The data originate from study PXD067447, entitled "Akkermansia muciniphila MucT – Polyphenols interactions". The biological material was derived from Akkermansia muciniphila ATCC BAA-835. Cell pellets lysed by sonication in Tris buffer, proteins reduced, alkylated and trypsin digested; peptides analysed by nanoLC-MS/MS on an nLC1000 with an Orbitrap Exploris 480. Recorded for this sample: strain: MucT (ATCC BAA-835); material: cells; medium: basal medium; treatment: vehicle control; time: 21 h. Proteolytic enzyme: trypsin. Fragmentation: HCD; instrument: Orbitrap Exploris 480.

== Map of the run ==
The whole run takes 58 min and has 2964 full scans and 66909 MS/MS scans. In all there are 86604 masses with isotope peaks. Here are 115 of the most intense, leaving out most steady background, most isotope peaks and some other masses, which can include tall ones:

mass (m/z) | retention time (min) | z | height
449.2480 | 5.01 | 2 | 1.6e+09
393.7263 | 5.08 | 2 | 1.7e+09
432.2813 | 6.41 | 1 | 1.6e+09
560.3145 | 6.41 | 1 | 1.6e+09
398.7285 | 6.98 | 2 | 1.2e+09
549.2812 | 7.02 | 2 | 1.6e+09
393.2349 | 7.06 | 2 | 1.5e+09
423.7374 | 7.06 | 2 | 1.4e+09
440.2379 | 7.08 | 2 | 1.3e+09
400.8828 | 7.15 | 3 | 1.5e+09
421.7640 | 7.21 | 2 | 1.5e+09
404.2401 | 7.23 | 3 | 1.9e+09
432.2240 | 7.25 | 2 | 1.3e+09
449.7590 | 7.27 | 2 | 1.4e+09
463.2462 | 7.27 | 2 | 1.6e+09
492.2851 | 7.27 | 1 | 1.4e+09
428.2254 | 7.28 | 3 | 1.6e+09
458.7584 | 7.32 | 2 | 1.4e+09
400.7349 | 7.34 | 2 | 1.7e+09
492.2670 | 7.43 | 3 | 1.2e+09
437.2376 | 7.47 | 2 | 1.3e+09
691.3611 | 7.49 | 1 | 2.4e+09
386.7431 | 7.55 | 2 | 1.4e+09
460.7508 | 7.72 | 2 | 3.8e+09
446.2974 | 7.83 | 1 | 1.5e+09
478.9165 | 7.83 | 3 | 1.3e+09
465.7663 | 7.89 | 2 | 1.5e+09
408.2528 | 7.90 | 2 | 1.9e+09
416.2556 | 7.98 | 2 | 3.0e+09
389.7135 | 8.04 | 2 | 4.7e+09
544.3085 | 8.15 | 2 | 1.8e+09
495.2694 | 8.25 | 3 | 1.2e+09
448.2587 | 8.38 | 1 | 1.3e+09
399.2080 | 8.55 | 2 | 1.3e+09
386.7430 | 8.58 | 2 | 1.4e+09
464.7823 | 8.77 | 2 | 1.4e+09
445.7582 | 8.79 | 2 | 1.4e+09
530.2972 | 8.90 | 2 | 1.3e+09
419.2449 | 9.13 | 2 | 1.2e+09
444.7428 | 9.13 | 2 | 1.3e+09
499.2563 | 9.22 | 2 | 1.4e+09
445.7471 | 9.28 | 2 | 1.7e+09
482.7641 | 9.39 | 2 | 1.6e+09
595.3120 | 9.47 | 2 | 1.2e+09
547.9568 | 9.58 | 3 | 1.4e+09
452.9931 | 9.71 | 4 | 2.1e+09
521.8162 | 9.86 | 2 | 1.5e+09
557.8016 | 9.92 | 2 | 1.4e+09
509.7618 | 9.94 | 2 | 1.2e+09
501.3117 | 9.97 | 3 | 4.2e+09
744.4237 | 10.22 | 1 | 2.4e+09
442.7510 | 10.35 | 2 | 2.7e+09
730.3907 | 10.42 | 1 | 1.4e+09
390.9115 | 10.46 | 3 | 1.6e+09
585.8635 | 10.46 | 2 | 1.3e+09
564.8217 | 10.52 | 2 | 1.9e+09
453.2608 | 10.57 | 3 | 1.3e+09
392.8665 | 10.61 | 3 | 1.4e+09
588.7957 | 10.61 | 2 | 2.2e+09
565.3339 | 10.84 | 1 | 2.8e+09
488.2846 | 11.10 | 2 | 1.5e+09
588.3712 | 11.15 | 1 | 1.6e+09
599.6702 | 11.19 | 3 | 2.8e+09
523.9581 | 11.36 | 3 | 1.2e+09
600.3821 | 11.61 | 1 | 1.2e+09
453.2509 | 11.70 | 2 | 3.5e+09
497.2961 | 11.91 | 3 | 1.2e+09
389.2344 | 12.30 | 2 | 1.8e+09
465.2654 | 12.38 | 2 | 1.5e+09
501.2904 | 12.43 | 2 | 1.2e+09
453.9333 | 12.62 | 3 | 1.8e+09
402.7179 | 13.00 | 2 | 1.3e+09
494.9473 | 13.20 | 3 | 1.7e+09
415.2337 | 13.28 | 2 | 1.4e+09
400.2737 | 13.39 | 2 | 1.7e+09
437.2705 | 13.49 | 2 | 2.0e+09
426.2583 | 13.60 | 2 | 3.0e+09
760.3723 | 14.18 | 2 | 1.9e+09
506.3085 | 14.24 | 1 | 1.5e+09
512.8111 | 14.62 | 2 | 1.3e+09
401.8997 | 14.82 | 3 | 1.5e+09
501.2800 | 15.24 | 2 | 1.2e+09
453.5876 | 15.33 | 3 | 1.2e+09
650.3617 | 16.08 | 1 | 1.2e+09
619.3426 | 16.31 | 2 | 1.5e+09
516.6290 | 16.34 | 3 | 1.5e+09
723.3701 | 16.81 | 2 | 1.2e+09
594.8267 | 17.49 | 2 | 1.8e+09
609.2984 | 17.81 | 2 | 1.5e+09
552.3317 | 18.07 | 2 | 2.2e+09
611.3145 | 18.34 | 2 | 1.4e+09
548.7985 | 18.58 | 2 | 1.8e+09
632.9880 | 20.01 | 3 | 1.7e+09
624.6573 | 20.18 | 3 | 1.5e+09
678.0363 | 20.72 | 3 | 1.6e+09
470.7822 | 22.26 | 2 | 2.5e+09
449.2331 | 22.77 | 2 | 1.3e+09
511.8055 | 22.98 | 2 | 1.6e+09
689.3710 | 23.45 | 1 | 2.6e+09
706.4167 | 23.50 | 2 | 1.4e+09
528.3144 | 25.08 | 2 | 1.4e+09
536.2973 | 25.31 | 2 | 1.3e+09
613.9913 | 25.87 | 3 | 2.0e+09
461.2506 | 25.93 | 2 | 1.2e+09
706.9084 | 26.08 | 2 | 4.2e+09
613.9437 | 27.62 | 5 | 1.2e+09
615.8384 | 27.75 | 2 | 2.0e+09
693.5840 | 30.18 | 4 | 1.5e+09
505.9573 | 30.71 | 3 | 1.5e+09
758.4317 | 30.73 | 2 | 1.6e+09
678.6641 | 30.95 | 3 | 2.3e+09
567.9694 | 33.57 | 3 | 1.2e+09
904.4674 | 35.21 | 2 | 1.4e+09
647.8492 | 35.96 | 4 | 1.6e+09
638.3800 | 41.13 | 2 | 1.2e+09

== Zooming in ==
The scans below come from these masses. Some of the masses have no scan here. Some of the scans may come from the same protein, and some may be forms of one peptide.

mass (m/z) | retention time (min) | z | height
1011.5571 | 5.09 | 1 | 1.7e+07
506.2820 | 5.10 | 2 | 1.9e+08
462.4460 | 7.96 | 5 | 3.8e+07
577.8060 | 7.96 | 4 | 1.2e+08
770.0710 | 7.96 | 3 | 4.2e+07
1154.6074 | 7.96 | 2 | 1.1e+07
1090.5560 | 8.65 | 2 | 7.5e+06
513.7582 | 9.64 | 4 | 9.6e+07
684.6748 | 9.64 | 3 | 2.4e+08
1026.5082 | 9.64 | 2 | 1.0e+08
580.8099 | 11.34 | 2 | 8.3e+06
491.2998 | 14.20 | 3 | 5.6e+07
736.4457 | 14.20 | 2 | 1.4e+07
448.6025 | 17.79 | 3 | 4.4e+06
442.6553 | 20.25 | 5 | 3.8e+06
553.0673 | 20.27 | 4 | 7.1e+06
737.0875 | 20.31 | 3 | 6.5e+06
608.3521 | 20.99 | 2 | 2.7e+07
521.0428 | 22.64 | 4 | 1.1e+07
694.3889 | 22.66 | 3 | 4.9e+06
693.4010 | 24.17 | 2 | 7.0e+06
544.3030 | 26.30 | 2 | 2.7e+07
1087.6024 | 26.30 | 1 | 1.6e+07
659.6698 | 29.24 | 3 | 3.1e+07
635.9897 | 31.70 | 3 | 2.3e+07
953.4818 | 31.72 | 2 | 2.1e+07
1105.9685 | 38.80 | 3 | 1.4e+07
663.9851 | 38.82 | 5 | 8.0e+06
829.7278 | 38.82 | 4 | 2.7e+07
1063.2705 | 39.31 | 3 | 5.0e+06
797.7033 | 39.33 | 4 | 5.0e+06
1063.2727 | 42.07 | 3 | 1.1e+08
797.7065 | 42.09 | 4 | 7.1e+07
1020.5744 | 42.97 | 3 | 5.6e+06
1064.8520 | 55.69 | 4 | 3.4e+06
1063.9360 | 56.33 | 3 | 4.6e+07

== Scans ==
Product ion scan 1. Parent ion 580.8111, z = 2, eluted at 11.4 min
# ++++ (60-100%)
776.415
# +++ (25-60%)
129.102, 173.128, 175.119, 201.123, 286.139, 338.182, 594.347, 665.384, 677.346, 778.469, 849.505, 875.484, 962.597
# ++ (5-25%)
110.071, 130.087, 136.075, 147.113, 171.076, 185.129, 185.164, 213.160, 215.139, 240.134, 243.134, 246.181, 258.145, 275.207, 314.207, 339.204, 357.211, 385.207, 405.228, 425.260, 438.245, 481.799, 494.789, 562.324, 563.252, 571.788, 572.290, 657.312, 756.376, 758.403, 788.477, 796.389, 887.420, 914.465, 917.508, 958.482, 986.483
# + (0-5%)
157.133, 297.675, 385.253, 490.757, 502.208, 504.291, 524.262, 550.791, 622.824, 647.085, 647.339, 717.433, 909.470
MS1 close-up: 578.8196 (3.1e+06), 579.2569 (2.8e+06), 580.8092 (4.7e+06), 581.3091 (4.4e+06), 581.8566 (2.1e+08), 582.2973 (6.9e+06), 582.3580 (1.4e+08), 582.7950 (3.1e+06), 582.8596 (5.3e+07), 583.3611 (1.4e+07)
Interpretation: GDLVVDSAEKK
Certainty: near certain
Peak assignments: y1 +K (147.113), y2 +K (275.207), y5 +SAE (562.324), y6 +D (677.346), y7 +V (776.415), y8 +V (875.484), y8^2 (438.245), y9^2 +L (494.789), b3 +GDL (286.139), b4 +V (385.207), y1-H2O (129.102), y1-NH3 (130.087), y7-H2O (758.403), a3 (258.145), a4 (357.211)

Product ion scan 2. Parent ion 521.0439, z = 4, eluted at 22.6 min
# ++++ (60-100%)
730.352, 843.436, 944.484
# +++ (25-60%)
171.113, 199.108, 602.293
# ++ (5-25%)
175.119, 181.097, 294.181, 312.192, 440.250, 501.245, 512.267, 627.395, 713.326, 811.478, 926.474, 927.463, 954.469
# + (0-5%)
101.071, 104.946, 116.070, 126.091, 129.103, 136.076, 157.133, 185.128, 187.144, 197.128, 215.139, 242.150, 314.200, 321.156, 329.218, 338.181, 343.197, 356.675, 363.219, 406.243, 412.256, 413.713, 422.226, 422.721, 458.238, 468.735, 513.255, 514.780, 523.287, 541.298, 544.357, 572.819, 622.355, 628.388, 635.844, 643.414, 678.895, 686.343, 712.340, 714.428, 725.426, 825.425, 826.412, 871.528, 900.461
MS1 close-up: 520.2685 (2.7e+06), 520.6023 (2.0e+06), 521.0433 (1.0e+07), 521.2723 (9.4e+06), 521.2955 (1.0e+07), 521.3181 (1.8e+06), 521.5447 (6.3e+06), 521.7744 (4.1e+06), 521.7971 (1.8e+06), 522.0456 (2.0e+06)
Interpretation: LALVHDHIEIEPSPIRNK
Certainty: very likely
Peak assignments: y5 (627.395), y5^2 (314.200), y6 +S (714.428), y7 +P (811.478), y7^2 (406.243), b2 +LA (185.128), b9^2 (514.780), b11^2 +IE (635.844), y1-H2O (129.103), a2 (157.133)

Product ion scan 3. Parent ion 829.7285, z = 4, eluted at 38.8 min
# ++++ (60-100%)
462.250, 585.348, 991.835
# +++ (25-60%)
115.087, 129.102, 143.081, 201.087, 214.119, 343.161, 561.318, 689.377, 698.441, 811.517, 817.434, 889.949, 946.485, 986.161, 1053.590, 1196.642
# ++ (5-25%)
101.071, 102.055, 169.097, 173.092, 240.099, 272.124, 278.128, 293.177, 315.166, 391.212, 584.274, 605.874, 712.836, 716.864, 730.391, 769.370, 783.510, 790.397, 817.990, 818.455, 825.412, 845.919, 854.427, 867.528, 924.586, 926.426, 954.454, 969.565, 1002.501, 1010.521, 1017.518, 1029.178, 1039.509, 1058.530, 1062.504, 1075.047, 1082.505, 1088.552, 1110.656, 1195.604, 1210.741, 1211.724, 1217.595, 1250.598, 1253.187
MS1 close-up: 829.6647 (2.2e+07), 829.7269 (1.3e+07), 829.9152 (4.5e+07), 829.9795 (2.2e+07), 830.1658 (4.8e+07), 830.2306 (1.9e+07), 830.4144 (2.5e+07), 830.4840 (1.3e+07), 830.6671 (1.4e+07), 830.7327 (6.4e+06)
Interpretation: KLSDILLGEKIPLDVVNEQTGEIIIPANRK
Certainty: very likely
Peak assignments: y5 (585.348), y5^2 (293.177), y6 +I (698.441), y7 +I (811.517), y8 +I (924.586), y10 +GE (1110.656), y11 +T (1211.724), y15^3 (561.318), y19^2 (1053.590), b7 (783.510), b9 +GE (969.565), b11 +KI (1210.741), b11^2 (605.874), b15^2 (817.990), b16^2 +V (867.528), b22^2 (1196.642), b23^2 +I (1253.187), y1-H2O (129.102), int. GEK (315.166), imm Q (101.071), imm E (102.055)
Likely interfering peptide: AAAEPDNKELQEQLAQFSKEAAEQQVALCR (4+, m/z 829.66): b2 (143.081), b3 (214.119), y2 (278.128), b4 (343.161), y3 (391.212), y4 (462.250), y6 (689.377), y7 (817.434), b9 (926.426), y8 (946.485), y9 (1017.518), b10 (1039.509), y10 (1088.552), y11 (1217.595)

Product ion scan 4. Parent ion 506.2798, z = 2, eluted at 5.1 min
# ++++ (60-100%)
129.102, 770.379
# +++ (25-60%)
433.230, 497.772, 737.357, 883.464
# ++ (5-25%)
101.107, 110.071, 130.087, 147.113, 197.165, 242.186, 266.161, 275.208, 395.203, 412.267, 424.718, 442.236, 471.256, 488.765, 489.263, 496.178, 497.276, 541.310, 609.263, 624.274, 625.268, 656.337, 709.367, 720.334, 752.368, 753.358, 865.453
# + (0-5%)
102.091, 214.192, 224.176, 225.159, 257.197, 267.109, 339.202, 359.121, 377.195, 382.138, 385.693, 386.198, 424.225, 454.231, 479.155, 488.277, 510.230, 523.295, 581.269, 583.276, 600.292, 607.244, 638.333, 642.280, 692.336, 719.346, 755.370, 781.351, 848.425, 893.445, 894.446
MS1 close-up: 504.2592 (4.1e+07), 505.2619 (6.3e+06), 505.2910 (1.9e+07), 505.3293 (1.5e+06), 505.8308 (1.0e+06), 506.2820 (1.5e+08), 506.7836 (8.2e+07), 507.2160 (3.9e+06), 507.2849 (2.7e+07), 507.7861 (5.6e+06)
Interpretation: KINDEHKK
Certainty: very likely
Peak assignments: y1 +K (147.113), y2 +K (275.208), y3 +H (412.267), y4 +E (541.310), y5 +D (656.337), y6 +N (770.379), y6^2 (385.693), y7 +I (883.464), y7^2 (442.236), b2 +KI (242.186), b4 +ND (471.256), b6 +EH (737.357), b7 +K (865.453), b7^2 (433.230), y1-H2O (129.102), y1-NH3 (130.087), y2-H2O (257.197), y4-H2O (523.295), y6-H2O (752.368), y6-NH3 (753.358), b2-H2O (224.176), b2-NH3 (225.159), b3-NH3 (339.202), b4-NH3 (454.231), b5-NH3 (583.276), b6-H2O (719.346), b6-NH3 (720.334), b7-NH3 (848.425), b7-H2O^2 (424.225), b7-NH3^2 (424.718), a1 (101.107), a2 (214.192), a6 (709.367), prec-H2O^2 (497.276), prec-NH3^2 (497.772), int. HK (266.161), int. EH (267.109), int. NDE (359.121), int. EHK-H2O (377.195), int. DEH (382.138), int. EHK (395.203), int. NDEH (496.178), int. DEHK (510.230), imm H (110.071)

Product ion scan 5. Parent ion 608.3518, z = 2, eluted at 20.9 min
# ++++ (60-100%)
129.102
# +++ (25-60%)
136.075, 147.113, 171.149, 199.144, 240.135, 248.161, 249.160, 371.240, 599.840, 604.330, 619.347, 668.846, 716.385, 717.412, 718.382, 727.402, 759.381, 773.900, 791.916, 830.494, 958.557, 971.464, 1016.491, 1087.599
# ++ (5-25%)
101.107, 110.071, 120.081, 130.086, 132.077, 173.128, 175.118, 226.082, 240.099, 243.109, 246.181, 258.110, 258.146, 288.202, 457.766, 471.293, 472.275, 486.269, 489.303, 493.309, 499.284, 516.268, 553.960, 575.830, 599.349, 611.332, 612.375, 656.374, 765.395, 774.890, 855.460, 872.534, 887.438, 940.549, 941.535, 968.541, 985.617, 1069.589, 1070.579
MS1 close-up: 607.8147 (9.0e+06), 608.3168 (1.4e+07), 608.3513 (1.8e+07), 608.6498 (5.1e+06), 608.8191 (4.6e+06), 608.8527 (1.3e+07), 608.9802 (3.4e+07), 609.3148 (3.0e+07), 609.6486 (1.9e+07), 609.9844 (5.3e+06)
Interpretation: KEQLIDQLTK
Certainty: near certain
Peak assignments: y1 +K (147.113), y2 +T (248.161), y4 +QL (489.303), y5 +D (604.330), y6 +I (717.412), y7 +L (830.494), y8 +Q (958.557), y9 +E (1087.599), b2 +KE (258.146), b4 +QL (499.284), b5 +I (612.375), b6 +D (727.402), b7 +Q (855.460), b8 +L (968.541), b9 +T (1069.589), y1-H2O (129.102), y1-NH3 (130.086), y4-H2O (471.293), y4-NH3 (472.275), y8-H2O (940.549), y8-NH3 (941.535), y9-NH3 (1070.579), b2-H2O (240.135), a1 (101.107), prec-H2O^2 (599.349), prec-NH3^2 (599.840)
Likely interfering peptide: VVEQCGLDPVR (2+, m/z 607.81): y1 (175.118), b2 (199.144), y3 (371.240), y4 (486.269), y6 (656.374), y7 (759.381), y8 (887.438)

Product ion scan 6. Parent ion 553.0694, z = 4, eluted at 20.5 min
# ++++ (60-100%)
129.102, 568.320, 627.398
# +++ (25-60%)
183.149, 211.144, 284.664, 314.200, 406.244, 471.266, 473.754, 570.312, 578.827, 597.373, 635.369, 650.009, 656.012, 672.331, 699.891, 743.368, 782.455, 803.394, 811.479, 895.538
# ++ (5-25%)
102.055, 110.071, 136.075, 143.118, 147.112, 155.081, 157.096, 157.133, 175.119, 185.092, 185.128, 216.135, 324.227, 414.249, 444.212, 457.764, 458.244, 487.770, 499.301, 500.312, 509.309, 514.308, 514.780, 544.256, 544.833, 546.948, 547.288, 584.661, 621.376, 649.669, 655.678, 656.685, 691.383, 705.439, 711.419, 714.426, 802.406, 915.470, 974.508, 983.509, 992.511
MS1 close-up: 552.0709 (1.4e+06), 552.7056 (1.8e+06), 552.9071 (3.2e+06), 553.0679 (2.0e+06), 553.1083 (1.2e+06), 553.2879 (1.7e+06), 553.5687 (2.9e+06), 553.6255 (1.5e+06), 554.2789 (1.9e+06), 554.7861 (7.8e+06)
Against scan 2, this peptide measures about 128.10 Da heavier. The peaks in common include scan 2's y5, y5^2, y6, y7 and y7^2. Moved by the same mass, divided by the ion's charge: that scan's b9^2 to 578.827 (b10^2 here), b11^2 to 699.891 (b12^2 here).
Interpretation: KLALVHDHIEIEPSPIRNK
Certainty: near certain
Peak assignments: y1 +K (147.112), y5 (627.398), y5^2 (314.200), y6 +S (714.426), y7 +P (811.479), y7^2 (406.244), b8^2 (457.764), b9^2 +I (514.308), b10^2 +E (578.827), b11^2 +I (635.369), b12^2 +E (699.891), y1-H2O (129.102), b10-NH3^2 (570.312), b12-NH3^2 (691.383), imm E (102.055), imm H (110.071)

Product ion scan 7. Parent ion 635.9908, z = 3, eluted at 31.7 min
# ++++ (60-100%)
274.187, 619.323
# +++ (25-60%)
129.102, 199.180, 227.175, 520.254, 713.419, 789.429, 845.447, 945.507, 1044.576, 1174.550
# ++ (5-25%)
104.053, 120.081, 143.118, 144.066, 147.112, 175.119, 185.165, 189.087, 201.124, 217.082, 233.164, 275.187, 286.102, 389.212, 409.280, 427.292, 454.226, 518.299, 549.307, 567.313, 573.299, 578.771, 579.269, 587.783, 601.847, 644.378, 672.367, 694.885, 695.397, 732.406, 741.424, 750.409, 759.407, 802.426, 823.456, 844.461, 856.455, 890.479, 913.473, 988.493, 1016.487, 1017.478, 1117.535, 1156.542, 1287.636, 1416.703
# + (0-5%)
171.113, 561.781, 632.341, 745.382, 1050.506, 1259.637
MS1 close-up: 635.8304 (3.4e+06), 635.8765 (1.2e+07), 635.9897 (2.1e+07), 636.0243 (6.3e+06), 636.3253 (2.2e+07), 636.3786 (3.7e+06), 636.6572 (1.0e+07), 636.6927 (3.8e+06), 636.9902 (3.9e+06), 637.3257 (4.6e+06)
Interpretation: DTSLRVPSGCTGIVMDVR
Certainty: near certain
Peak assignments: y1 +R (175.119), y2 +V (274.187), y3 +D (389.212), y4 +M (520.254), y5 +V (619.323), y6 +I (732.406), y7 +G (789.429), y8 +T (890.479), y10 +GC (1050.506), y14^2 (745.382), y16^2 +SL (845.447), b2 +DT (217.082), b5 +SLR (573.299), b6 +V (672.367), b8 +PS (856.455), b9 +G (913.473), b10 +C (1016.487), b11 +T (1117.535), b12 +G (1174.550), b12^2 (587.783), b13 +I (1287.636), b3-H2O (286.102), b12-H2O (1156.542), b12-H2O^2 (578.771), b12-NH3^2 (579.269), a2 (189.087), a10 (988.493), a13 (1259.637), int. GI-CO (143.118), int. GI (171.113), int. SL (201.124), imm M (104.053)
Likely interfering peptide: LIVTMPVEQLK (2+, m/z 635.88): y1 (147.112), b2 (227.175), b4 (427.292), y6 (713.419), y7 (844.461), y8 (945.507), y9 (1044.576)

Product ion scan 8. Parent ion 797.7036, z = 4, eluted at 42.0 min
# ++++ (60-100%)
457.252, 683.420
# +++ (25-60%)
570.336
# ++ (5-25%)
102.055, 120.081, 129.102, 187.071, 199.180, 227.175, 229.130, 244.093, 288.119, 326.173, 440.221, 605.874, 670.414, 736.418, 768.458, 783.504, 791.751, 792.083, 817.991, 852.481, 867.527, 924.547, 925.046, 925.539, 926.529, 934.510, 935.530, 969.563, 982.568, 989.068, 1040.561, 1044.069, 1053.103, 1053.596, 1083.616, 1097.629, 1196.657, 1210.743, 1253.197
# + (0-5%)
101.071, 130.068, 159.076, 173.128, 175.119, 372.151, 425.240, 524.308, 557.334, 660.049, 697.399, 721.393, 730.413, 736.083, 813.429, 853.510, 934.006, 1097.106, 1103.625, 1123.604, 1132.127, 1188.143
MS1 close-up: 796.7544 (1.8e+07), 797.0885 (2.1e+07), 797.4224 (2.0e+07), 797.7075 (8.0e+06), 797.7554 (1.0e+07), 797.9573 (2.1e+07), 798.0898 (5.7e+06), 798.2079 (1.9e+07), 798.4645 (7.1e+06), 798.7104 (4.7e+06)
Against scan 3, the neutral mass is about 128.10 Da lighter. Recurring here: that scan's b7, b9, b11, b11^2, b15^2, b16^2, b22^2 and b23^2. Shifted by that mass, divided by the ion's charge: scan 3's y5 to 457.252 (y4 here), y5^2 to 229.130 (y4^2 here), y6 to 570.336 (y5 here), y7 to 683.420 (y6 here), y10 to 982.568 (y9 here).
Interpretation: KLSDILLGEKIPLDVVNEQTGEIIIPANR
Certainty: near certain
Peak assignments: y1 +R (175.119), y4 +PAN (457.252), y4^2 (229.130), y5 +I (570.336), y6 +I (683.420), y8 +EI (925.539), y9 +G (982.568), y10 +T (1083.616), b5 (557.334), b6 +L (670.414), b7 +L (783.504), b9 +GE (969.563), b11 +KI (1210.743), b11^2 (605.874), b14^2 +PLD (768.458), b15^2 +V (817.991), b16^2 +V (867.527), b17^2 +N (924.547), b18^2 +E (989.068), b19^2 +Q (1053.103), b20^2 +T (1103.625), b20^3 (736.083), b21^2 +G (1132.127), b22^2 +E (1196.657), b23^2 +I (1253.197), y4-NH3 (440.221), b22-NH3^2 (1188.143), int. TG (159.076), int. GE (187.071), int. IL-CO (199.180), int. IL (227.175), int. NE (244.093), int. TGE (288.119), int. PLD (326.173), int. NEQ (372.151), int. PLDV (425.240), int. PLDVV (524.308), imm Q (101.071), imm E (102.055), b20^3 M+1 (736.418), b17^2 M+1 (925.046), b19^2 M+1 (1053.596)

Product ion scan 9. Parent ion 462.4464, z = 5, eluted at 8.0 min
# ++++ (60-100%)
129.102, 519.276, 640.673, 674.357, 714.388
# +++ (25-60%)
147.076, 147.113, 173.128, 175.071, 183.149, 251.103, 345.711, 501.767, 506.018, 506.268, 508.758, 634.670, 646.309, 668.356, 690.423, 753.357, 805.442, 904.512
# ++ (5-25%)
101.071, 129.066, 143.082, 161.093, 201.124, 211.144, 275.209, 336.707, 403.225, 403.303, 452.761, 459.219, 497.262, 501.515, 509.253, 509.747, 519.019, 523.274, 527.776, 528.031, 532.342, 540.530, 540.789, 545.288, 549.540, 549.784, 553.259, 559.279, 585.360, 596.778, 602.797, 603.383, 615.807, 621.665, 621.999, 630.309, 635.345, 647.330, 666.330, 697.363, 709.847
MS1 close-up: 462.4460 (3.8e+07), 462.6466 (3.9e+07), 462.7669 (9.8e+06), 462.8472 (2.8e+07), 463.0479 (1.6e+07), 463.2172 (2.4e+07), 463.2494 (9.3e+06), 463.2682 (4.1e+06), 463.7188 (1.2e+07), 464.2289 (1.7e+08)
Interpretation: ISSTGSGHHRGDLVVDSAEKKK
Certainty: near certain
Peak assignments: y1 +K (147.113), y2 +K (275.209), y3 +K (403.303), y4 +E (532.342), y5 +A (603.383), y6 +S (690.423), y6^2 (345.711), y7 +D (805.442), y7^2 (403.225), y8 +V (904.512), y8^2 (452.761), y17^3 (621.665), y18^3 +G (640.673), y19^3 +T (674.357), b2 +IS (201.124), b12^2 (596.778), y1-H2O (129.102), y6-H2O^2 (336.707), a2 (173.128), y17^3 M+1 (621.999)

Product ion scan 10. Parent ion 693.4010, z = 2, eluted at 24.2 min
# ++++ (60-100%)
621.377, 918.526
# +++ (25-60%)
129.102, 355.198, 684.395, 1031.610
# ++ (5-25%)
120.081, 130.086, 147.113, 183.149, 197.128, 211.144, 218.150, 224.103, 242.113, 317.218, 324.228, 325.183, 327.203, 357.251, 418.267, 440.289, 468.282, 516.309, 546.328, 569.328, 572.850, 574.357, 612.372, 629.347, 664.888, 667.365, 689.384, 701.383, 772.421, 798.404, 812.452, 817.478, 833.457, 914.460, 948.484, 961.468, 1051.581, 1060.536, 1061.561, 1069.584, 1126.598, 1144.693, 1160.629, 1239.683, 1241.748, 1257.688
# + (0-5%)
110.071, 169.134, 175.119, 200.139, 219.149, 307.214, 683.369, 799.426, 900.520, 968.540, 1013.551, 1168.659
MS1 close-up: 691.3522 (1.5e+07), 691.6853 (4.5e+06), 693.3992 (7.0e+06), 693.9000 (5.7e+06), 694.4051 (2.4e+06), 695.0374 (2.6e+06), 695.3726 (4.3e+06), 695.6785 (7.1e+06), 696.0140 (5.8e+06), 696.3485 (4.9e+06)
Interpretation: KEQLIDQLTK(+42.01)K
Certainty: toss-up
Peak assignments: y1 +K (147.113), y2 +K(+42.01) (317.218), y3 +T (418.267), y10 (1257.688), y10^2 (629.347), b5 (612.372), b8 +DQL (968.540), b9 +T (1069.584), b10 +K(+42.01) (1239.683), y1-H2O (129.102), y1-NH3 (130.086), b6-H2O^2 (355.198), b9-H2O (1051.581), prec-H2O^2 (684.395)
Likely interfering peptide: NPIVYMGIAGHGR (2+, m/z 692.86): y1 (175.119), y7 (667.365), y8 (798.404), y9 (961.468), y10 (1060.536)

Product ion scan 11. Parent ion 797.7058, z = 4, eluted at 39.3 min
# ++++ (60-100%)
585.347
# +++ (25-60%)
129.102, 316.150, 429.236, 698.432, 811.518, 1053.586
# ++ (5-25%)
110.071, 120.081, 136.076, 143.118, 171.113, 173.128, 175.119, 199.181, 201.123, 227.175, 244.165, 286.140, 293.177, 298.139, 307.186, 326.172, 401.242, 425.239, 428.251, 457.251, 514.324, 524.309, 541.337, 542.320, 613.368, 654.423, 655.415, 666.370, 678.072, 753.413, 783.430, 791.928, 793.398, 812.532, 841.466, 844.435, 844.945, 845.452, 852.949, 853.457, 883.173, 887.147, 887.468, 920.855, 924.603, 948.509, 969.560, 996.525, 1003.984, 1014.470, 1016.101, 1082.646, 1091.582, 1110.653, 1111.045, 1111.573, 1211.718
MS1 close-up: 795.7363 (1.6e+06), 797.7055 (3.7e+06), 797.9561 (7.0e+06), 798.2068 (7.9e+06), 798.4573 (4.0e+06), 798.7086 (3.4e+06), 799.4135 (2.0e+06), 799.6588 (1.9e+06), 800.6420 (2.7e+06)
Compared with scan 3, this peptide measures about 128.09 Da lighter. Recurring here: scan 3's y5, y5^2, y6, y7, y8, y10, y11 and y19^2. Shifted by that mass: that scan's b7 to 655.415 (b6 here), b9 to 841.466 (b8 here), b11 to 1082.646 (b10 here).
Interpretation: LSDILLGEKIPLDVVNEQTGEIIIPANRK
Certainty: near certain
Peak assignments: y5 (585.347), y5^2 (293.177), y6 +I (698.432), y7 +I (811.518), y8 +I (924.603), y10 +GE (1110.653), y11 +T (1211.718), y14^2 +NEQ (791.928), y17^2 +DVV (948.509), y19^2 +PL (1053.586), b2 +LS (201.123), b3 +D (316.150), b4 +I (429.236), b5 +L (542.320), b6 +L (655.415), b8 +GE (841.466), b9 +K (969.560), b10 +I (1082.646), y1-H2O (129.102), y14-NH3^2 (783.430), y18-NH3^2 (996.525), b3-H2O (298.139), b5-H2O (524.309), a2 (173.128), a4 (401.242), a5 (514.324), int. LG-CO (143.118), int. LG (171.113), int. IL-CO (199.181), int. IL (227.175), int. PLD (326.172), int. PLDV (425.239), int. LGEK (428.251)

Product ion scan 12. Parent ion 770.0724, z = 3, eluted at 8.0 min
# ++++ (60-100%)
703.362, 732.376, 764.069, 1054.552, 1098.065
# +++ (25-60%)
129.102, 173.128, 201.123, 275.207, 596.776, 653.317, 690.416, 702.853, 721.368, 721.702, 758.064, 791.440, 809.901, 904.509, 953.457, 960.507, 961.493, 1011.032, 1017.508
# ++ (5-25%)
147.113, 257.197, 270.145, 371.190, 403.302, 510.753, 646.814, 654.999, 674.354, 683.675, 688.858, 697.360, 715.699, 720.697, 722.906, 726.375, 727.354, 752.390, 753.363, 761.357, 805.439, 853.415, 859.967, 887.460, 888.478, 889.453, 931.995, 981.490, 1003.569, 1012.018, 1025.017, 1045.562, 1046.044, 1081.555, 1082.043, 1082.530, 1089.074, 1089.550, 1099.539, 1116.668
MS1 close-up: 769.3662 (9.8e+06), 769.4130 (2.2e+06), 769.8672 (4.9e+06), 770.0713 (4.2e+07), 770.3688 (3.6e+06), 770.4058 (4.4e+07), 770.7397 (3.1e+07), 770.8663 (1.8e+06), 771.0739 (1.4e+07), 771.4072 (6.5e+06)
Same neutral mass as scan 9, at another charge and at about the same time. Shared peaks include scan 9's b12^2, y1, y2, y3, y6, y7, y8 and y19^3.
Interpretation: ISSTGSGHHRGDLVVDSAEKKK
Certainty: near certain
Peak assignments: y1 +K (147.113), y2 +K (275.207), y3 +K (403.302), y6 +SAE (690.416), y7 +D (805.439), y8 +V (904.509), y9 +V (1003.569), y10 +L (1116.668), y13^2 +RGD (722.906), y14^2 +H (791.440), y15^2 +H (859.967), y16^2 +G (888.478), y17^2 +S (931.995), y18^2 +G (960.507), y19^2 +T (1011.032), y19^3 (674.354), y20^2 +S (1054.552), y20^3 (703.362), y21^2 +S (1098.065), y21^3 (732.376), b2 +IS (201.123), b10^2 (510.753), b12^2 +GD (596.776), b13^2 +L (653.317), b14^2 +V (702.853), b15^2 +V (752.390), b16^2 +D (809.901), b17^2 +S (853.415), b19^2 +AE (953.457), b20^2 +K (1017.508), b21^2 +K (1081.555), y1-H2O (129.102), y2-H2O (257.197), y20-NH3^2 (1046.044), y21-NH3^2 (1089.550), b3-H2O (270.145), b4-H2O (371.190), a2 (173.128), prec-H2O^3 (764.069)

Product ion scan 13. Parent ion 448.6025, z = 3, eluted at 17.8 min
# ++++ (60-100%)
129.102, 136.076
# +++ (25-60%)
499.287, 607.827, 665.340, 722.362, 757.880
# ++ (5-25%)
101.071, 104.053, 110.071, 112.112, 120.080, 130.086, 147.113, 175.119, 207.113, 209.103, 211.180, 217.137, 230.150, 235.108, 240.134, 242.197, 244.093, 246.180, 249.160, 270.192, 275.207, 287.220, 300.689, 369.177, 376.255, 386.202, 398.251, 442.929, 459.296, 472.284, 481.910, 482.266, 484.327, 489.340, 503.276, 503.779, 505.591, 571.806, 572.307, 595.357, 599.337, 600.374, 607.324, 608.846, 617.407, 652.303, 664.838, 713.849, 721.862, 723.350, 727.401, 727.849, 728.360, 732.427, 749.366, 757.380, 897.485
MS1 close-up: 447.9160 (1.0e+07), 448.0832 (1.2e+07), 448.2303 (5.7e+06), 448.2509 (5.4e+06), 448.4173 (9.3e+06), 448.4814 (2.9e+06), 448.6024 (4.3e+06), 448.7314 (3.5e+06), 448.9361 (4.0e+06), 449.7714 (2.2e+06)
Relative to scan 5, this peptide measures about 128.10 Da heavier. Shared peaks include scan 5's b4, b6 and y1. Shifted by that mass: that scan's y2 to 376.255 (y3 here), y4 to 617.407 (y5 here), y5 to 732.427 (y6 here).
Interpretation: KEQLIDQLTKK
Certainty: near certain
Peak assignments: y1 +K (147.113), y2 +K (275.207), y3 +T (376.255), y4 +L (489.340), y5 +Q (617.407), y6 +D (732.427), b3 +KEQ (386.202), b4 +L (499.287), b6 +ID (727.401), b10^2 (599.337), y1-H2O (129.102), y1-NH3 (130.086), y5-NH3 (600.374), y5-NH3^2 (300.689), b2-H2O (240.134), b3-NH3 (369.177), b4-NH3 (482.266), a2 (230.150), prec-NH3^3 (442.929), imm Q (101.071)

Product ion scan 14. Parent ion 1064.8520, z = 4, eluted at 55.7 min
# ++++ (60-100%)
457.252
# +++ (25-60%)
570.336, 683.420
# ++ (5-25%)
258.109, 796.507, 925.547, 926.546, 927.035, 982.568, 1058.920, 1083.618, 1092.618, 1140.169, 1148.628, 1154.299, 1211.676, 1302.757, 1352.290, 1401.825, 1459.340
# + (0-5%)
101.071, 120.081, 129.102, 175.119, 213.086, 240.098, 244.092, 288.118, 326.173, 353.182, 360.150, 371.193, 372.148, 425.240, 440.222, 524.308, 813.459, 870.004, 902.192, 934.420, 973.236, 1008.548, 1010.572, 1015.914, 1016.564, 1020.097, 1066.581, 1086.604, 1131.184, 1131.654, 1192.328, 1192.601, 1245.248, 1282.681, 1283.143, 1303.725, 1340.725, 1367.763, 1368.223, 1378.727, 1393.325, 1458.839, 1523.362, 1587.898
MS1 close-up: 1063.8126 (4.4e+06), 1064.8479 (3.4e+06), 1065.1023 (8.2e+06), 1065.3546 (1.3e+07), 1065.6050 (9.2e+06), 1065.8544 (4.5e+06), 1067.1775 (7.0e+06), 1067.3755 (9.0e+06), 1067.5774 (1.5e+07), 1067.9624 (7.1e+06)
Relative to scan 8, this peptide measures about 1068.59 Da heavier. Recurring here: that scan's y1, y4, y5, y6, y8, y9 and y10. Moved by the same mass, divided by the ion's charge: that scan's b11^2 to 1140.169 (b20^2 here), b14^2 to 1302.757 (b23^2 here), b15^2 to 1352.290 (b24^2 here), b16^2 to 1401.825 (b25^2 here), b17^2 to 1458.839 (b26^2 here).
Interpretation: EQLIDQLTKKLSDILLGEKIPLDVVNEQTGEIIIPANR
Certainty: near certain
Peak assignments: y1 +R (175.119), y4 +PAN (457.252), y5 +I (570.336), y6 +I (683.420), y7 +I (796.507), y8 +E (925.547), y9 +G (982.568), y10 +T (1083.618), y11 +Q (1211.676), y12 +E (1340.725), b2 +EQ (258.109), b3 +L (371.193), b14^2 (813.459), b15^2 +L (870.004), b16^2 +L (926.546), b20^2 (1140.169), b22^2 +PL (1245.248), b23^2 +D (1302.757), b24^2 +V (1352.290), b25^2 +V (1401.825), b26^2 +N (1458.839), b27^2 +E (1523.362), b27^3 (1015.914), b31^3 (1154.299), y4-NH3 (440.222), y10-NH3 (1066.581), b2-H2O (240.098), b3-H2O (353.182), b18-H2O^2 (1010.572), b20-NH3^2 (1131.654), int. DQ (244.092), int. TGE (288.118), int. PLD (326.173), int. PLDV (425.240), int. PLDVV (524.308), imm Q (101.071), b26^2 M+1 (1459.340)

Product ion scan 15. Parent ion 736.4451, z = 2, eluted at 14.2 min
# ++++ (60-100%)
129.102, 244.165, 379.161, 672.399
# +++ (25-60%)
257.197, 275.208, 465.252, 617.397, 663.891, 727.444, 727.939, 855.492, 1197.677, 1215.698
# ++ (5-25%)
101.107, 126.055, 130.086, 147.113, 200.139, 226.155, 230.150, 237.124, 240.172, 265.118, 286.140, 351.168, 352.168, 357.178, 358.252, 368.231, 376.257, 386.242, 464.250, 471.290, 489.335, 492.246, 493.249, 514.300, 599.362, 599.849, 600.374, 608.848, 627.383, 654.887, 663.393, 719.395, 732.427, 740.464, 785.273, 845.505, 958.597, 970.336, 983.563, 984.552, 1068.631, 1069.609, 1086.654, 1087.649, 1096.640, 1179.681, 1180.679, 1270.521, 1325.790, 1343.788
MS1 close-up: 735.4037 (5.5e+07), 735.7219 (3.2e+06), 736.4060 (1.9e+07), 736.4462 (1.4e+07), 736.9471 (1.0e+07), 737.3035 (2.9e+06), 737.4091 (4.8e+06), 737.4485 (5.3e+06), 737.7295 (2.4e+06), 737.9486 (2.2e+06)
Relative to scan 13, the neutral mass is about 128.09 Da heavier. Shared peaks include scan 13's y1, y2, y3, y4, y5 and y6. Shifted by that mass, divided by the ion's charge: scan 13's b3 to 514.300 (b4 here), b4 to 627.383 (b5 here), b6 to 855.492 (b7 here), b10^2 to 663.393 (b11^2 here).
Interpretation: KKEQLIDQLTKK
Certainty: near certain
Peak assignments: y1 +K (147.113), y2 +K (275.208), y3 +T (376.257), y4 +L (489.335), y5 +Q (617.397), y6 +D (732.427), y7 +I (845.505), y8 +L (958.597), y9 +Q (1086.654), y10 +E (1215.698), y11 +K (1343.788), y11^2 (672.399), b2 +KK (257.197), b3 +E (386.242), b4 +Q (514.300), b5 +L (627.383), b6 +I (740.464), b7 +D (855.492), b8 +Q (983.563), b9 +L (1096.640), b10 +T (1197.677), b11 +K (1325.790), b11^2 (663.393), y1-H2O (129.102), y1-NH3 (130.086), y5-NH3 (600.374), y8-NH3^2 (471.290), y9-H2O (1068.631), y9-NH3 (1069.609), y10-NH3^2 (599.849), y11-NH3^2 (663.891), b2-NH3 (240.172), b3-H2O (368.231), b10-H2O (1179.681), b10-NH3 (1180.679), b11-NH3^2 (654.887), a1 (101.107), a3 (358.252), prec-H2O^2 (727.444), prec-NH3^2 (727.939), int. TK (230.150), int. IDQ (357.178), y9 M+1 (1087.649)

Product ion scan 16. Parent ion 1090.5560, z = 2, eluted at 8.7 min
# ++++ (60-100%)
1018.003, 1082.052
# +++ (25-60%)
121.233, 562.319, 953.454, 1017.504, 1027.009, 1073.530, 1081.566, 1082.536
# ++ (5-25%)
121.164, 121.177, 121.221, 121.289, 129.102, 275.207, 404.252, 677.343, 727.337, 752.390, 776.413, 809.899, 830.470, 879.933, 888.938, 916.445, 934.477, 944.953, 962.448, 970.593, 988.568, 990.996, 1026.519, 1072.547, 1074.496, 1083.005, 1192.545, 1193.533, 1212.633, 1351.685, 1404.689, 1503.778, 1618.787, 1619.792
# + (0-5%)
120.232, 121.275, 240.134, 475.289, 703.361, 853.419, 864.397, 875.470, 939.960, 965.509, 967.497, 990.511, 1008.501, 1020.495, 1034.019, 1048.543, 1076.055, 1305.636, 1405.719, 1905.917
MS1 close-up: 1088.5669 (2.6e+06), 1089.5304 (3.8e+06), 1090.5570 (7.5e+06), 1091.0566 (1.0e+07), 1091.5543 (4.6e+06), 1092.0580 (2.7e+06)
Relative to scan 12, this peptide measures about 128.10 Da lighter. The peaks in common include that scan's b15^2, b16^2, b17^2, b19^2, b20^2 and y2. Shifted by that mass: that scan's y6 to 562.319 (y5 here), y7 to 677.343 (y6 here), y8 to 776.413 (y7 here), y9 to 875.470 (y8 here), y10 to 988.568 (y9 here).
Interpretation: ISSTGSGHHRGDLVVDSAEKK
Certainty: near certain
Peak assignments: y2 +KK (275.207), y3 +E (404.252), y4 +A (475.289), y5 +S (562.319), y6 +D (677.343), y7 +V (776.413), y8 +V (875.470), y9 +L (988.568), y19^2 (990.511), y20^2 +S (1034.019), b8 (727.337), b9 +H (864.397), b10 +R (1020.495), b12 +GD (1192.545), b13 +L (1305.636), b14 +V (1404.689), b15 +V (1503.778), b15^2 (752.390), b16 +D (1618.787), b16^2 (809.899), b17^2 +S (853.419), b18^2 +A (888.938), b19 +E (1905.917), b19^2 (953.454), b20^2 +K (1017.504), y1-H2O (129.102), b18-H2O^2 (879.933), b19-NH3^2 (944.953), b20-H2O^2 (1008.501), prec-H2O^2 (1081.566), prec-NH3^2 (1082.052), b20^2 M+1 (1018.003), b16 M+1 (1619.792)

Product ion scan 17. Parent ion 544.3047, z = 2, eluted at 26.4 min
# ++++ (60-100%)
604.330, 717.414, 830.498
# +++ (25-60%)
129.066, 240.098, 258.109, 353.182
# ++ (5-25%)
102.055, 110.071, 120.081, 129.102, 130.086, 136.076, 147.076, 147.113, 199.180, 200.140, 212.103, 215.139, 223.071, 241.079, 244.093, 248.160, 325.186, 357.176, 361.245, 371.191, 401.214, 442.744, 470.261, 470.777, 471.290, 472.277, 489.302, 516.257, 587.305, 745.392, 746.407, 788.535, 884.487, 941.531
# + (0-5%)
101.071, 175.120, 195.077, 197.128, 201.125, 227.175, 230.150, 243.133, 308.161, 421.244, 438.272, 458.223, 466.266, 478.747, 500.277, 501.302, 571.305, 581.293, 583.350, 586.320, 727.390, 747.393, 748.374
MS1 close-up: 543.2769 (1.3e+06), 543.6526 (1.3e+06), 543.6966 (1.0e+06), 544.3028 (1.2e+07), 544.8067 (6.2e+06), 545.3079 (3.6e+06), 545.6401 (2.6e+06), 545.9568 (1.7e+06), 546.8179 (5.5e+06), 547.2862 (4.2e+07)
Compared with scan 5, this peptide measures about 128.09 Da lighter. The peaks in common include scan 5's y1, y2, y4, y5, y6 and y7. Shifted by that mass: that scan's b4 to 371.191 (b3 here).
Interpretation: EQLIDQLTK
Certainty: near certain
Peak assignments: y1 +K (147.113), y2 +T (248.160), y3 +L (361.245), y4 +Q (489.302), y5 +D (604.330), y6 +I (717.414), y7 +L (830.498), b2 +EQ (258.109), b3 +L (371.191), y1-H2O (129.102), y1-NH3 (130.086), y2-H2O (230.150), y4-H2O (471.290), y4-NH3 (472.277), y5-H2O (586.320), y5-NH3 (587.305), y8-NH3 (941.531), y8-H2O^2 (470.777), b2-H2O (240.098), b2-NH3 (241.079), b3-H2O (353.182), b4-H2O (466.266), b5-H2O (581.293), a1 (102.055), int. LT-H2O (197.128), int. LI-CO (199.180), int. LT (215.139), int. LI (227.175), int. DQ (244.093), int. IDQ (357.176), int. DQLT (458.223), int. QLID (470.261), imm Q (101.071)

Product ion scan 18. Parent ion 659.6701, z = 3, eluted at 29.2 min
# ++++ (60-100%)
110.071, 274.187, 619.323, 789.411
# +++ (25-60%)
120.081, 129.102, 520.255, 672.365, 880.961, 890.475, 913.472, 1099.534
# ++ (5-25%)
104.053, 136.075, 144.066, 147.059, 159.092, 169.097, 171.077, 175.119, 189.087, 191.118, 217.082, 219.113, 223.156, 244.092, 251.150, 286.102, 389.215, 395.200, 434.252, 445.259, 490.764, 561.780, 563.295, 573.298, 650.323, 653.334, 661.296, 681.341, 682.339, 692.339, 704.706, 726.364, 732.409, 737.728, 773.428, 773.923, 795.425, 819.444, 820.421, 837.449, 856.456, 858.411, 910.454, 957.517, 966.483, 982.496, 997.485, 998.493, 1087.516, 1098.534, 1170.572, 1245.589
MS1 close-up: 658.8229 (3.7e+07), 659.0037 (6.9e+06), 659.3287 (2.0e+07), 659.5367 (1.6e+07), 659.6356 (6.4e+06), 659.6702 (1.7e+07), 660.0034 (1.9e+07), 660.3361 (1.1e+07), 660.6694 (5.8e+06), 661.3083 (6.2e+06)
Compared with scan 7, this peptide measures about 71.04 Da heavier. The peaks in common include scan 7's b9, y1, y2, y3, y4, y5, y6 and y8. Shifted by that mass, divided by the ion's charge: that scan's b10 to 1087.516, b12 to 1245.589, y16^2 to 880.961.
Interpretation: DTSLRVPSGC(+71.04)TGIVMDVR
Certainty: very likely
Peak assignments: y1 +R (175.119), y2 +V (274.187), y3 +D (389.215), y4 +M (520.255), y5 +V (619.323), y6 +I (732.409), y8 +TG (890.475), y15^2 (837.449), y16^2 +S (880.961), b2 +DT (217.082), b5 +SLR (573.298), b6 +V (672.365), b8 +PS (856.456), b9 +G (913.472), b10 +C(+71.04) (1087.516), b12 +TG (1245.589), b3-H2O (286.102), b11-H2O (1170.572), a2 (189.087), imm M (104.053)

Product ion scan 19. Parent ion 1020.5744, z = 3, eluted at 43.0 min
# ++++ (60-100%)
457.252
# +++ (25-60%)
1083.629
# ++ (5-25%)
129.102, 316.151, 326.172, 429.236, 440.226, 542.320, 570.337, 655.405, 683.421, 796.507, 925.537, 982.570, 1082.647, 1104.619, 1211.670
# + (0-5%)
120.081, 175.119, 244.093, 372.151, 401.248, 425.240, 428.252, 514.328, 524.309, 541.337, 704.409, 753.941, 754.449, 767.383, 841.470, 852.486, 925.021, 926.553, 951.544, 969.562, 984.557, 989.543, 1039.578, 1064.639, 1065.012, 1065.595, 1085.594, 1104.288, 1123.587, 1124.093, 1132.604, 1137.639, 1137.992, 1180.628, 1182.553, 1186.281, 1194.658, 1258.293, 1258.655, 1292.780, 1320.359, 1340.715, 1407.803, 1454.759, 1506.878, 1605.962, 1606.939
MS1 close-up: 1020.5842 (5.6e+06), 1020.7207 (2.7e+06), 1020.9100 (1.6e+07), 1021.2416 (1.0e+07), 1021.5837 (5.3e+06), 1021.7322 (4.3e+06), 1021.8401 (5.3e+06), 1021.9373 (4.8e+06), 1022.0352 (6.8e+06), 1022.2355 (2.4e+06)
Compared with scan 8, the neutral mass is about 128.08 Da lighter. Recurring here: that scan's y1, y4, y5, y6, y8, y9 and y10. Shifted by that mass, divided by the ion's charge: that scan's b6 to 542.320 (b5 here), b7 to 655.405 (b6 here), b9 to 841.470 (b8 here), b11 to 1082.647 (b10 here), b14^2 to 704.409 (b13^2 here).
Interpretation: LSDILLGEKIPLDVVNEQTGEIIIPANR
Certainty: near certain
Peak assignments: y1 +R (175.119), y4 +PAN (457.252), y5 +I (570.337), y6 +I (683.421), y7 +I (796.507), y8 +E (925.537), y9 +G (982.570), y10 +T (1083.629), y11 +Q (1211.670), y12 +E (1340.715), y13 +N (1454.759), y18^2 (989.543), b3 +LSD (316.151), b4 +I (429.236), b5 +L (542.320), b6 +L (655.405), b8 +GE (841.470), b9 +K (969.562), b10 +I (1082.647), b12 +PL (1292.780), b13 +D (1407.803), b13^2 (704.409), b14 +V (1506.878), b14^2 (753.941), b15 +V (1605.962), b17^2 +NE (925.021), b19^2 +QT (1039.578), b21^2 +GE (1132.604), y4-NH3 (440.226), y10-H2O (1065.595), y11-NH3 (1194.658), b5-H2O (524.309), b9-H2O (951.544), b10-H2O (1064.639), b21-H2O^2 (1123.587), b21-NH3^2 (1124.093), b22-NH3^2 (1180.628), a5 (514.328), int. NE (244.093), int. PLD (326.172), int. NEQ (372.151), int. PLDV (425.240), int. LGEK (428.252), b14^2 M+1 (754.449)

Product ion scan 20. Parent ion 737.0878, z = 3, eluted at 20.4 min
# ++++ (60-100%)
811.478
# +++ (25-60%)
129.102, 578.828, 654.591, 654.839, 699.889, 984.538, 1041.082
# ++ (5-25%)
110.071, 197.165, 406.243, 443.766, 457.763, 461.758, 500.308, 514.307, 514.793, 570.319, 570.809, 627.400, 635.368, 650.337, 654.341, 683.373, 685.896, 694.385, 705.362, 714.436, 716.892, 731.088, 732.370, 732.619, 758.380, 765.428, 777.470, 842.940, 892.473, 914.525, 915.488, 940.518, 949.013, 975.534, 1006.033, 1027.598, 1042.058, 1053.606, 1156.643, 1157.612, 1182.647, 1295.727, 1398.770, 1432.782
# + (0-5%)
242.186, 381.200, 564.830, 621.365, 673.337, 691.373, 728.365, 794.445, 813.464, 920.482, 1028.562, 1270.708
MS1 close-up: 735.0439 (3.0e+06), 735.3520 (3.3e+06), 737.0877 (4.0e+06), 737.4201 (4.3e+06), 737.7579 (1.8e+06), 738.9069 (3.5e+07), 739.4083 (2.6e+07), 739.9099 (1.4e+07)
The same neutral mass as scan 6, at another charge and at about the same time. Recurring here: scan 6's b9^2, b10^2, b11^2, b12^2, y5, y6, y7 and y7^2.
Interpretation: KLALVHDHIEIEPSPIRNK
Certainty: near certain
Peak assignments: y5 (627.400), y6 +S (714.436), y7 +P (811.478), y7^2 (406.243), y8 +E (940.518), y9 +I (1053.606), y10 +E (1182.647), y11 +I (1295.727), y12 +H (1432.782), y12^2 (716.892), y14^2 +HD (842.940), y15^2 +V (892.473), y16^2 +L (949.013), y17^2 +A (984.538), y18^2 +L (1041.082), y18^3 (694.385), b2 +KL (242.186), b7 (777.470), b8 +H (914.525), b8^2 (457.763), b9 +I (1027.598), b9^2 (514.307), b10 +E (1156.643), b10^2 (578.828), b11^2 +I (635.368), b12 +E (1398.770), b12^2 (699.889), y1-H2O (129.102), y7-NH3 (794.445), y8-H2O^2 (461.758), y17-H2O^2 (975.534), b10-NH3^2 (570.319), b12-NH3^2 (691.373), prec-H2O^3 (731.088), imm H (110.071)

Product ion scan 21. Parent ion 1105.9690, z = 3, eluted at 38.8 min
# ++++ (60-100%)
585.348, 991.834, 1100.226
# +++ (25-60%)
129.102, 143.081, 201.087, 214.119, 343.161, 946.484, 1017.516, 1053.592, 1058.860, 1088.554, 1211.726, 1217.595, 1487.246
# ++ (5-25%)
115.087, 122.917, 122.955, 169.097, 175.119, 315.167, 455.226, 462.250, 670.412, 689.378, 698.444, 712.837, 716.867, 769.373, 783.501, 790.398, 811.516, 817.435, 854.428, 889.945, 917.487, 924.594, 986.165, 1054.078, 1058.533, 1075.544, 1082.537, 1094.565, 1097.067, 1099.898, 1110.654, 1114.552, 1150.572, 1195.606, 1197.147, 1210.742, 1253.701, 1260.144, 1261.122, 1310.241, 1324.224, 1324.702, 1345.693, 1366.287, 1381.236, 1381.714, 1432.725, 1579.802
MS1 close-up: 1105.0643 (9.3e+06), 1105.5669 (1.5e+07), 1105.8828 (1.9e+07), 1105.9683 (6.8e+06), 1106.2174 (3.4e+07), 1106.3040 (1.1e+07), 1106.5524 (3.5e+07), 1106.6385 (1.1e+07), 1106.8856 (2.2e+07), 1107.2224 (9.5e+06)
Same neutral mass as scan 3, at another charge and at about the same time. Recurring here: that scan's b11, y5, y6, y7, y8, y10, y11 and y19^2.
Interpretation: KLSDILLGEKIPLDVVNEQTGEIIIPANRK
Certainty: very likely
Peak assignments: y5 (585.348), y6 +I (698.444), y7 +I (811.516), y8 +I (924.594), y10 +GE (1110.654), y11 +T (1211.726), y19^2 (1053.592), b6 (670.412), b7 +L (783.501), b11 (1210.742), b25^2 (1366.287), y1-H2O (129.102)
Likely interfering peptide: AAAEPDNKELQEQLAQFSKEAAEQQVALCR (3+, m/z 1105.88): b2 (143.081), y1 (175.119), b3 (214.119), b4 (343.161), y4 (462.250), y6 (689.378), y7 (817.435), y8 (946.484), y9 (1017.516), y10 (1088.554), y11 (1217.595), y12 (1345.693), y13 (1432.725), y14 (1579.802)

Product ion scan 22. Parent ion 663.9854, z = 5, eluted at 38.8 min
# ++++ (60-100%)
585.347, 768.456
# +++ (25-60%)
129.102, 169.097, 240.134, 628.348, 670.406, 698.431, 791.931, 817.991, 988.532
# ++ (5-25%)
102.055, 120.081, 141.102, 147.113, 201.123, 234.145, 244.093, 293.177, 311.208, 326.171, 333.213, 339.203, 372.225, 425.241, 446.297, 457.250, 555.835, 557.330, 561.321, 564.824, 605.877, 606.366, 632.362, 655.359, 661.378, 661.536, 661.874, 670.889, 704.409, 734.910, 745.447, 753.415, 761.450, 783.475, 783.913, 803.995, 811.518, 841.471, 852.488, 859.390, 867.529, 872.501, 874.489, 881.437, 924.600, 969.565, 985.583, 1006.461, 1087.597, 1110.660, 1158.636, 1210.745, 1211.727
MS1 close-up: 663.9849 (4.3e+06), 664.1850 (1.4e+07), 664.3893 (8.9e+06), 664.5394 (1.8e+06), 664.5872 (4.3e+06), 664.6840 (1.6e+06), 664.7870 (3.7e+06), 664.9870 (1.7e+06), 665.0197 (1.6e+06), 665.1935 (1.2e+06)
The same neutral mass as scan 21, in a different charge state and at about the same time. Shared peaks include that scan's b6, b11, y5, y6, y7, y8, y10 and y11.
Interpretation: KLSDILLGEKIPLDVVNEQTGEIIIPANRK
Certainty: near certain
Peak assignments: y1 +K (147.113), y5 (585.347), y5^2 (293.177), y6 +I (698.431), y7 +I (811.518), y8 +I (924.600), y10 +GE (1110.660), y10^2 (555.835), y11 +T (1211.727), y11^2 (606.366), y13^2 +EQ (734.910), y14^2 +N (791.931), y15^2 +V (841.471), y15^3 (561.321), b5 (557.330), b6 +L (670.406), b9 +LGE (969.565), b11 +KI (1210.745), b11^2 (605.877), b14^2 +PLD (768.456), b15^2 +V (817.991), b16^2 +V (867.529), y1-H2O (129.102), y12-H2O^2 (661.378), y12-NH3^2 (661.874), b3-H2O (311.208), int. PA-CO (141.102), int. PA (169.097), int. LS (201.123), int. NE (244.093), int. PLD (326.171), int. PLDV (425.241), imm E (102.055)

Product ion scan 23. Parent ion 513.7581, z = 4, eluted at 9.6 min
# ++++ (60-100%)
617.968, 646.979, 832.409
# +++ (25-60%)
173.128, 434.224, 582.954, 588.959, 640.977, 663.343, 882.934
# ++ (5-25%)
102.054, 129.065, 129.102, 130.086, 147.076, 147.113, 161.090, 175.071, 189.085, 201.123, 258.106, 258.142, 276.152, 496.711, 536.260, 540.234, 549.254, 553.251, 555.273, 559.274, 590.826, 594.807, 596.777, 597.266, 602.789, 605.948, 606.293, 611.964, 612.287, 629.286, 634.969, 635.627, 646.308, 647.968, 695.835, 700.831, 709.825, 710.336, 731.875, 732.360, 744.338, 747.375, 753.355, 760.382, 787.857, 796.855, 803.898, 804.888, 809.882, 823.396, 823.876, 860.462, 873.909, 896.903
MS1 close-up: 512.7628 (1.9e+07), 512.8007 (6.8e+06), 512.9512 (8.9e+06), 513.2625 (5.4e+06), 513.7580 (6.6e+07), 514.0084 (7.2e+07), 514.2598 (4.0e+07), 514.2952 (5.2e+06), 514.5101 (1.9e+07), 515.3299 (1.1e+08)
Relative to scan 16, the neutral mass is about 128.09 Da lighter. Moved by the same mass: scan 16's y2 to 147.113 (y1 here), y3 to 276.152 (y2 here), y5 to 434.224 (y4 here), y6 to 549.254 (y5 here), y8 to 747.375 (y7 here).
Interpretation: ISSTGSGHHRGDLVVDSAEK
Certainty: near certain
Peak assignments: y1 +K (147.113), y2 +E (276.152), y4 +SA (434.224), y5 +D (549.254), y7 +VV (747.375), y8 +L (860.462), y11^2 +RGD (594.807), y12^2 +H (663.343), y13^2 +H (731.875), y14^2 +G (760.382), y15^2 +S (803.898), y15^3 (536.260), y16^2 +G (832.409), y16^3 (555.273), y17^2 +T (882.934), y17^3 (588.959), y18^3 +S (617.968), y19^3 +S (646.979), b2 +IS (201.123), b12^2 (596.777), y1-H2O (129.102), y1-NH3 (130.086), y2-H2O (258.142), y16-H2O^2 (823.396), a2 (173.128), int. SS-CO (147.076), int. ST-CO (161.090), int. SS (175.071), int. ST (189.085), imm E (102.054)

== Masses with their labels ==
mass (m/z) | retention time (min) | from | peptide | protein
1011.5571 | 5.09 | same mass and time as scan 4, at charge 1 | KINDEHKK | rpoB
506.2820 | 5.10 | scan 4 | KINDEHKK | rpoB
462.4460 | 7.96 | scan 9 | ISSTGSGHHRGDLVVDSAEKKK | rpoB
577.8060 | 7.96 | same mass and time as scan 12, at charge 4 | ISSTGSGHHRGDLVVDSAEKKK | rpoB
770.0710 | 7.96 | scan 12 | ISSTGSGHHRGDLVVDSAEKKK | rpoB
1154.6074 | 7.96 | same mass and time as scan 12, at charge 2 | ISSTGSGHHRGDLVVDSAEKKK | rpoB
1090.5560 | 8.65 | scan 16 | ISSTGSGHHRGDLVVDSAEKK | rpoB
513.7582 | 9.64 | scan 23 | ISSTGSGHHRGDLVVDSAEK | rpoB
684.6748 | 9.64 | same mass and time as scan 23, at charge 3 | ISSTGSGHHRGDLVVDSAEK | rpoB
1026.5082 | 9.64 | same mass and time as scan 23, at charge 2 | ISSTGSGHHRGDLVVDSAEK | rpoB
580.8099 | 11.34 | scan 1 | GDLVVDSAEKK | rpoB
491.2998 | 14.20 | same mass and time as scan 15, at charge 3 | KKEQLIDQLTKK | rpoB
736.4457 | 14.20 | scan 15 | KKEQLIDQLTKK | rpoB
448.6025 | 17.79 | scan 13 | KEQLIDQLTKK | rpoB
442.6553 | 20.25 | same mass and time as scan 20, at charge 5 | KLALVHDHIEIEPSPIRNK | rpoB
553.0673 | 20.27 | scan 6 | KLALVHDHIEIEPSPIRNK | rpoB
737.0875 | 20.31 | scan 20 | KLALVHDHIEIEPSPIRNK | rpoB
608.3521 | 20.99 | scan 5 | KEQLIDQLTK | rpoB
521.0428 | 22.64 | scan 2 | LALVHDHIEIEPSPIRNK | rpoB
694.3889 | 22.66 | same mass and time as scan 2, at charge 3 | LALVHDHIEIEPSPIRNK | rpoB
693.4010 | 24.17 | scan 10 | KEQLIDQLTK(+42.01)K (only a guess) | rpoB, if the peptide is right
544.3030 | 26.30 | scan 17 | EQLIDQLTK | rpoB
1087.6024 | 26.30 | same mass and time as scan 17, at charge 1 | EQLIDQLTK | rpoB
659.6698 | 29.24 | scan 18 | DTSLRVPSGC(+71.04)TGIVMDVR | rpoB
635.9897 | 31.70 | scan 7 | DTSLRVPSGCTGIVMDVR | rpoB
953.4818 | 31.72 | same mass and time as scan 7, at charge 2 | DTSLRVPSGCTGIVMDVR | rpoB
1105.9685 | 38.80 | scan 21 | KLSDILLGEKIPLDVVNEQTGEIIIPANRK | rpoB
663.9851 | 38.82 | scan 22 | KLSDILLGEKIPLDVVNEQTGEIIIPANRK | rpoB
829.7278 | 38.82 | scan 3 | KLSDILLGEKIPLDVVNEQTGEIIIPANRK | rpoB
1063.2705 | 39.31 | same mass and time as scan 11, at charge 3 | LSDILLGEKIPLDVVNEQTGEIIIPANRK | rpoB
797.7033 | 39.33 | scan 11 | LSDILLGEKIPLDVVNEQTGEIIIPANRK | rpoB
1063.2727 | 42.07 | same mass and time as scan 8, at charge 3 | KLSDILLGEKIPLDVVNEQTGEIIIPANR | rpoB
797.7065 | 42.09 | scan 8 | KLSDILLGEKIPLDVVNEQTGEIIIPANR | rpoB
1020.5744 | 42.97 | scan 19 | LSDILLGEKIPLDVVNEQTGEIIIPANR | rpoB
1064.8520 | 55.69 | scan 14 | EQLIDQLTKKLSDILLGEKIPLDVVNEQTGEIIIPANR | rpoB
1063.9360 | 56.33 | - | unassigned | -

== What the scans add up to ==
- Scans 1, 2, 3, 4, 5, 6, 7, 8, 9, 11, 12, 13, 14, 15, 16, 17, 18, 19, 20, 21, 22 and 23: 17 peptides of DNA-directed RNA polymerase subunit beta (rpoB, B2UQY2). These scans cover residues 863-902, 906-954 and 962-980 of its 1312 residues. Scan 10 may belong here too.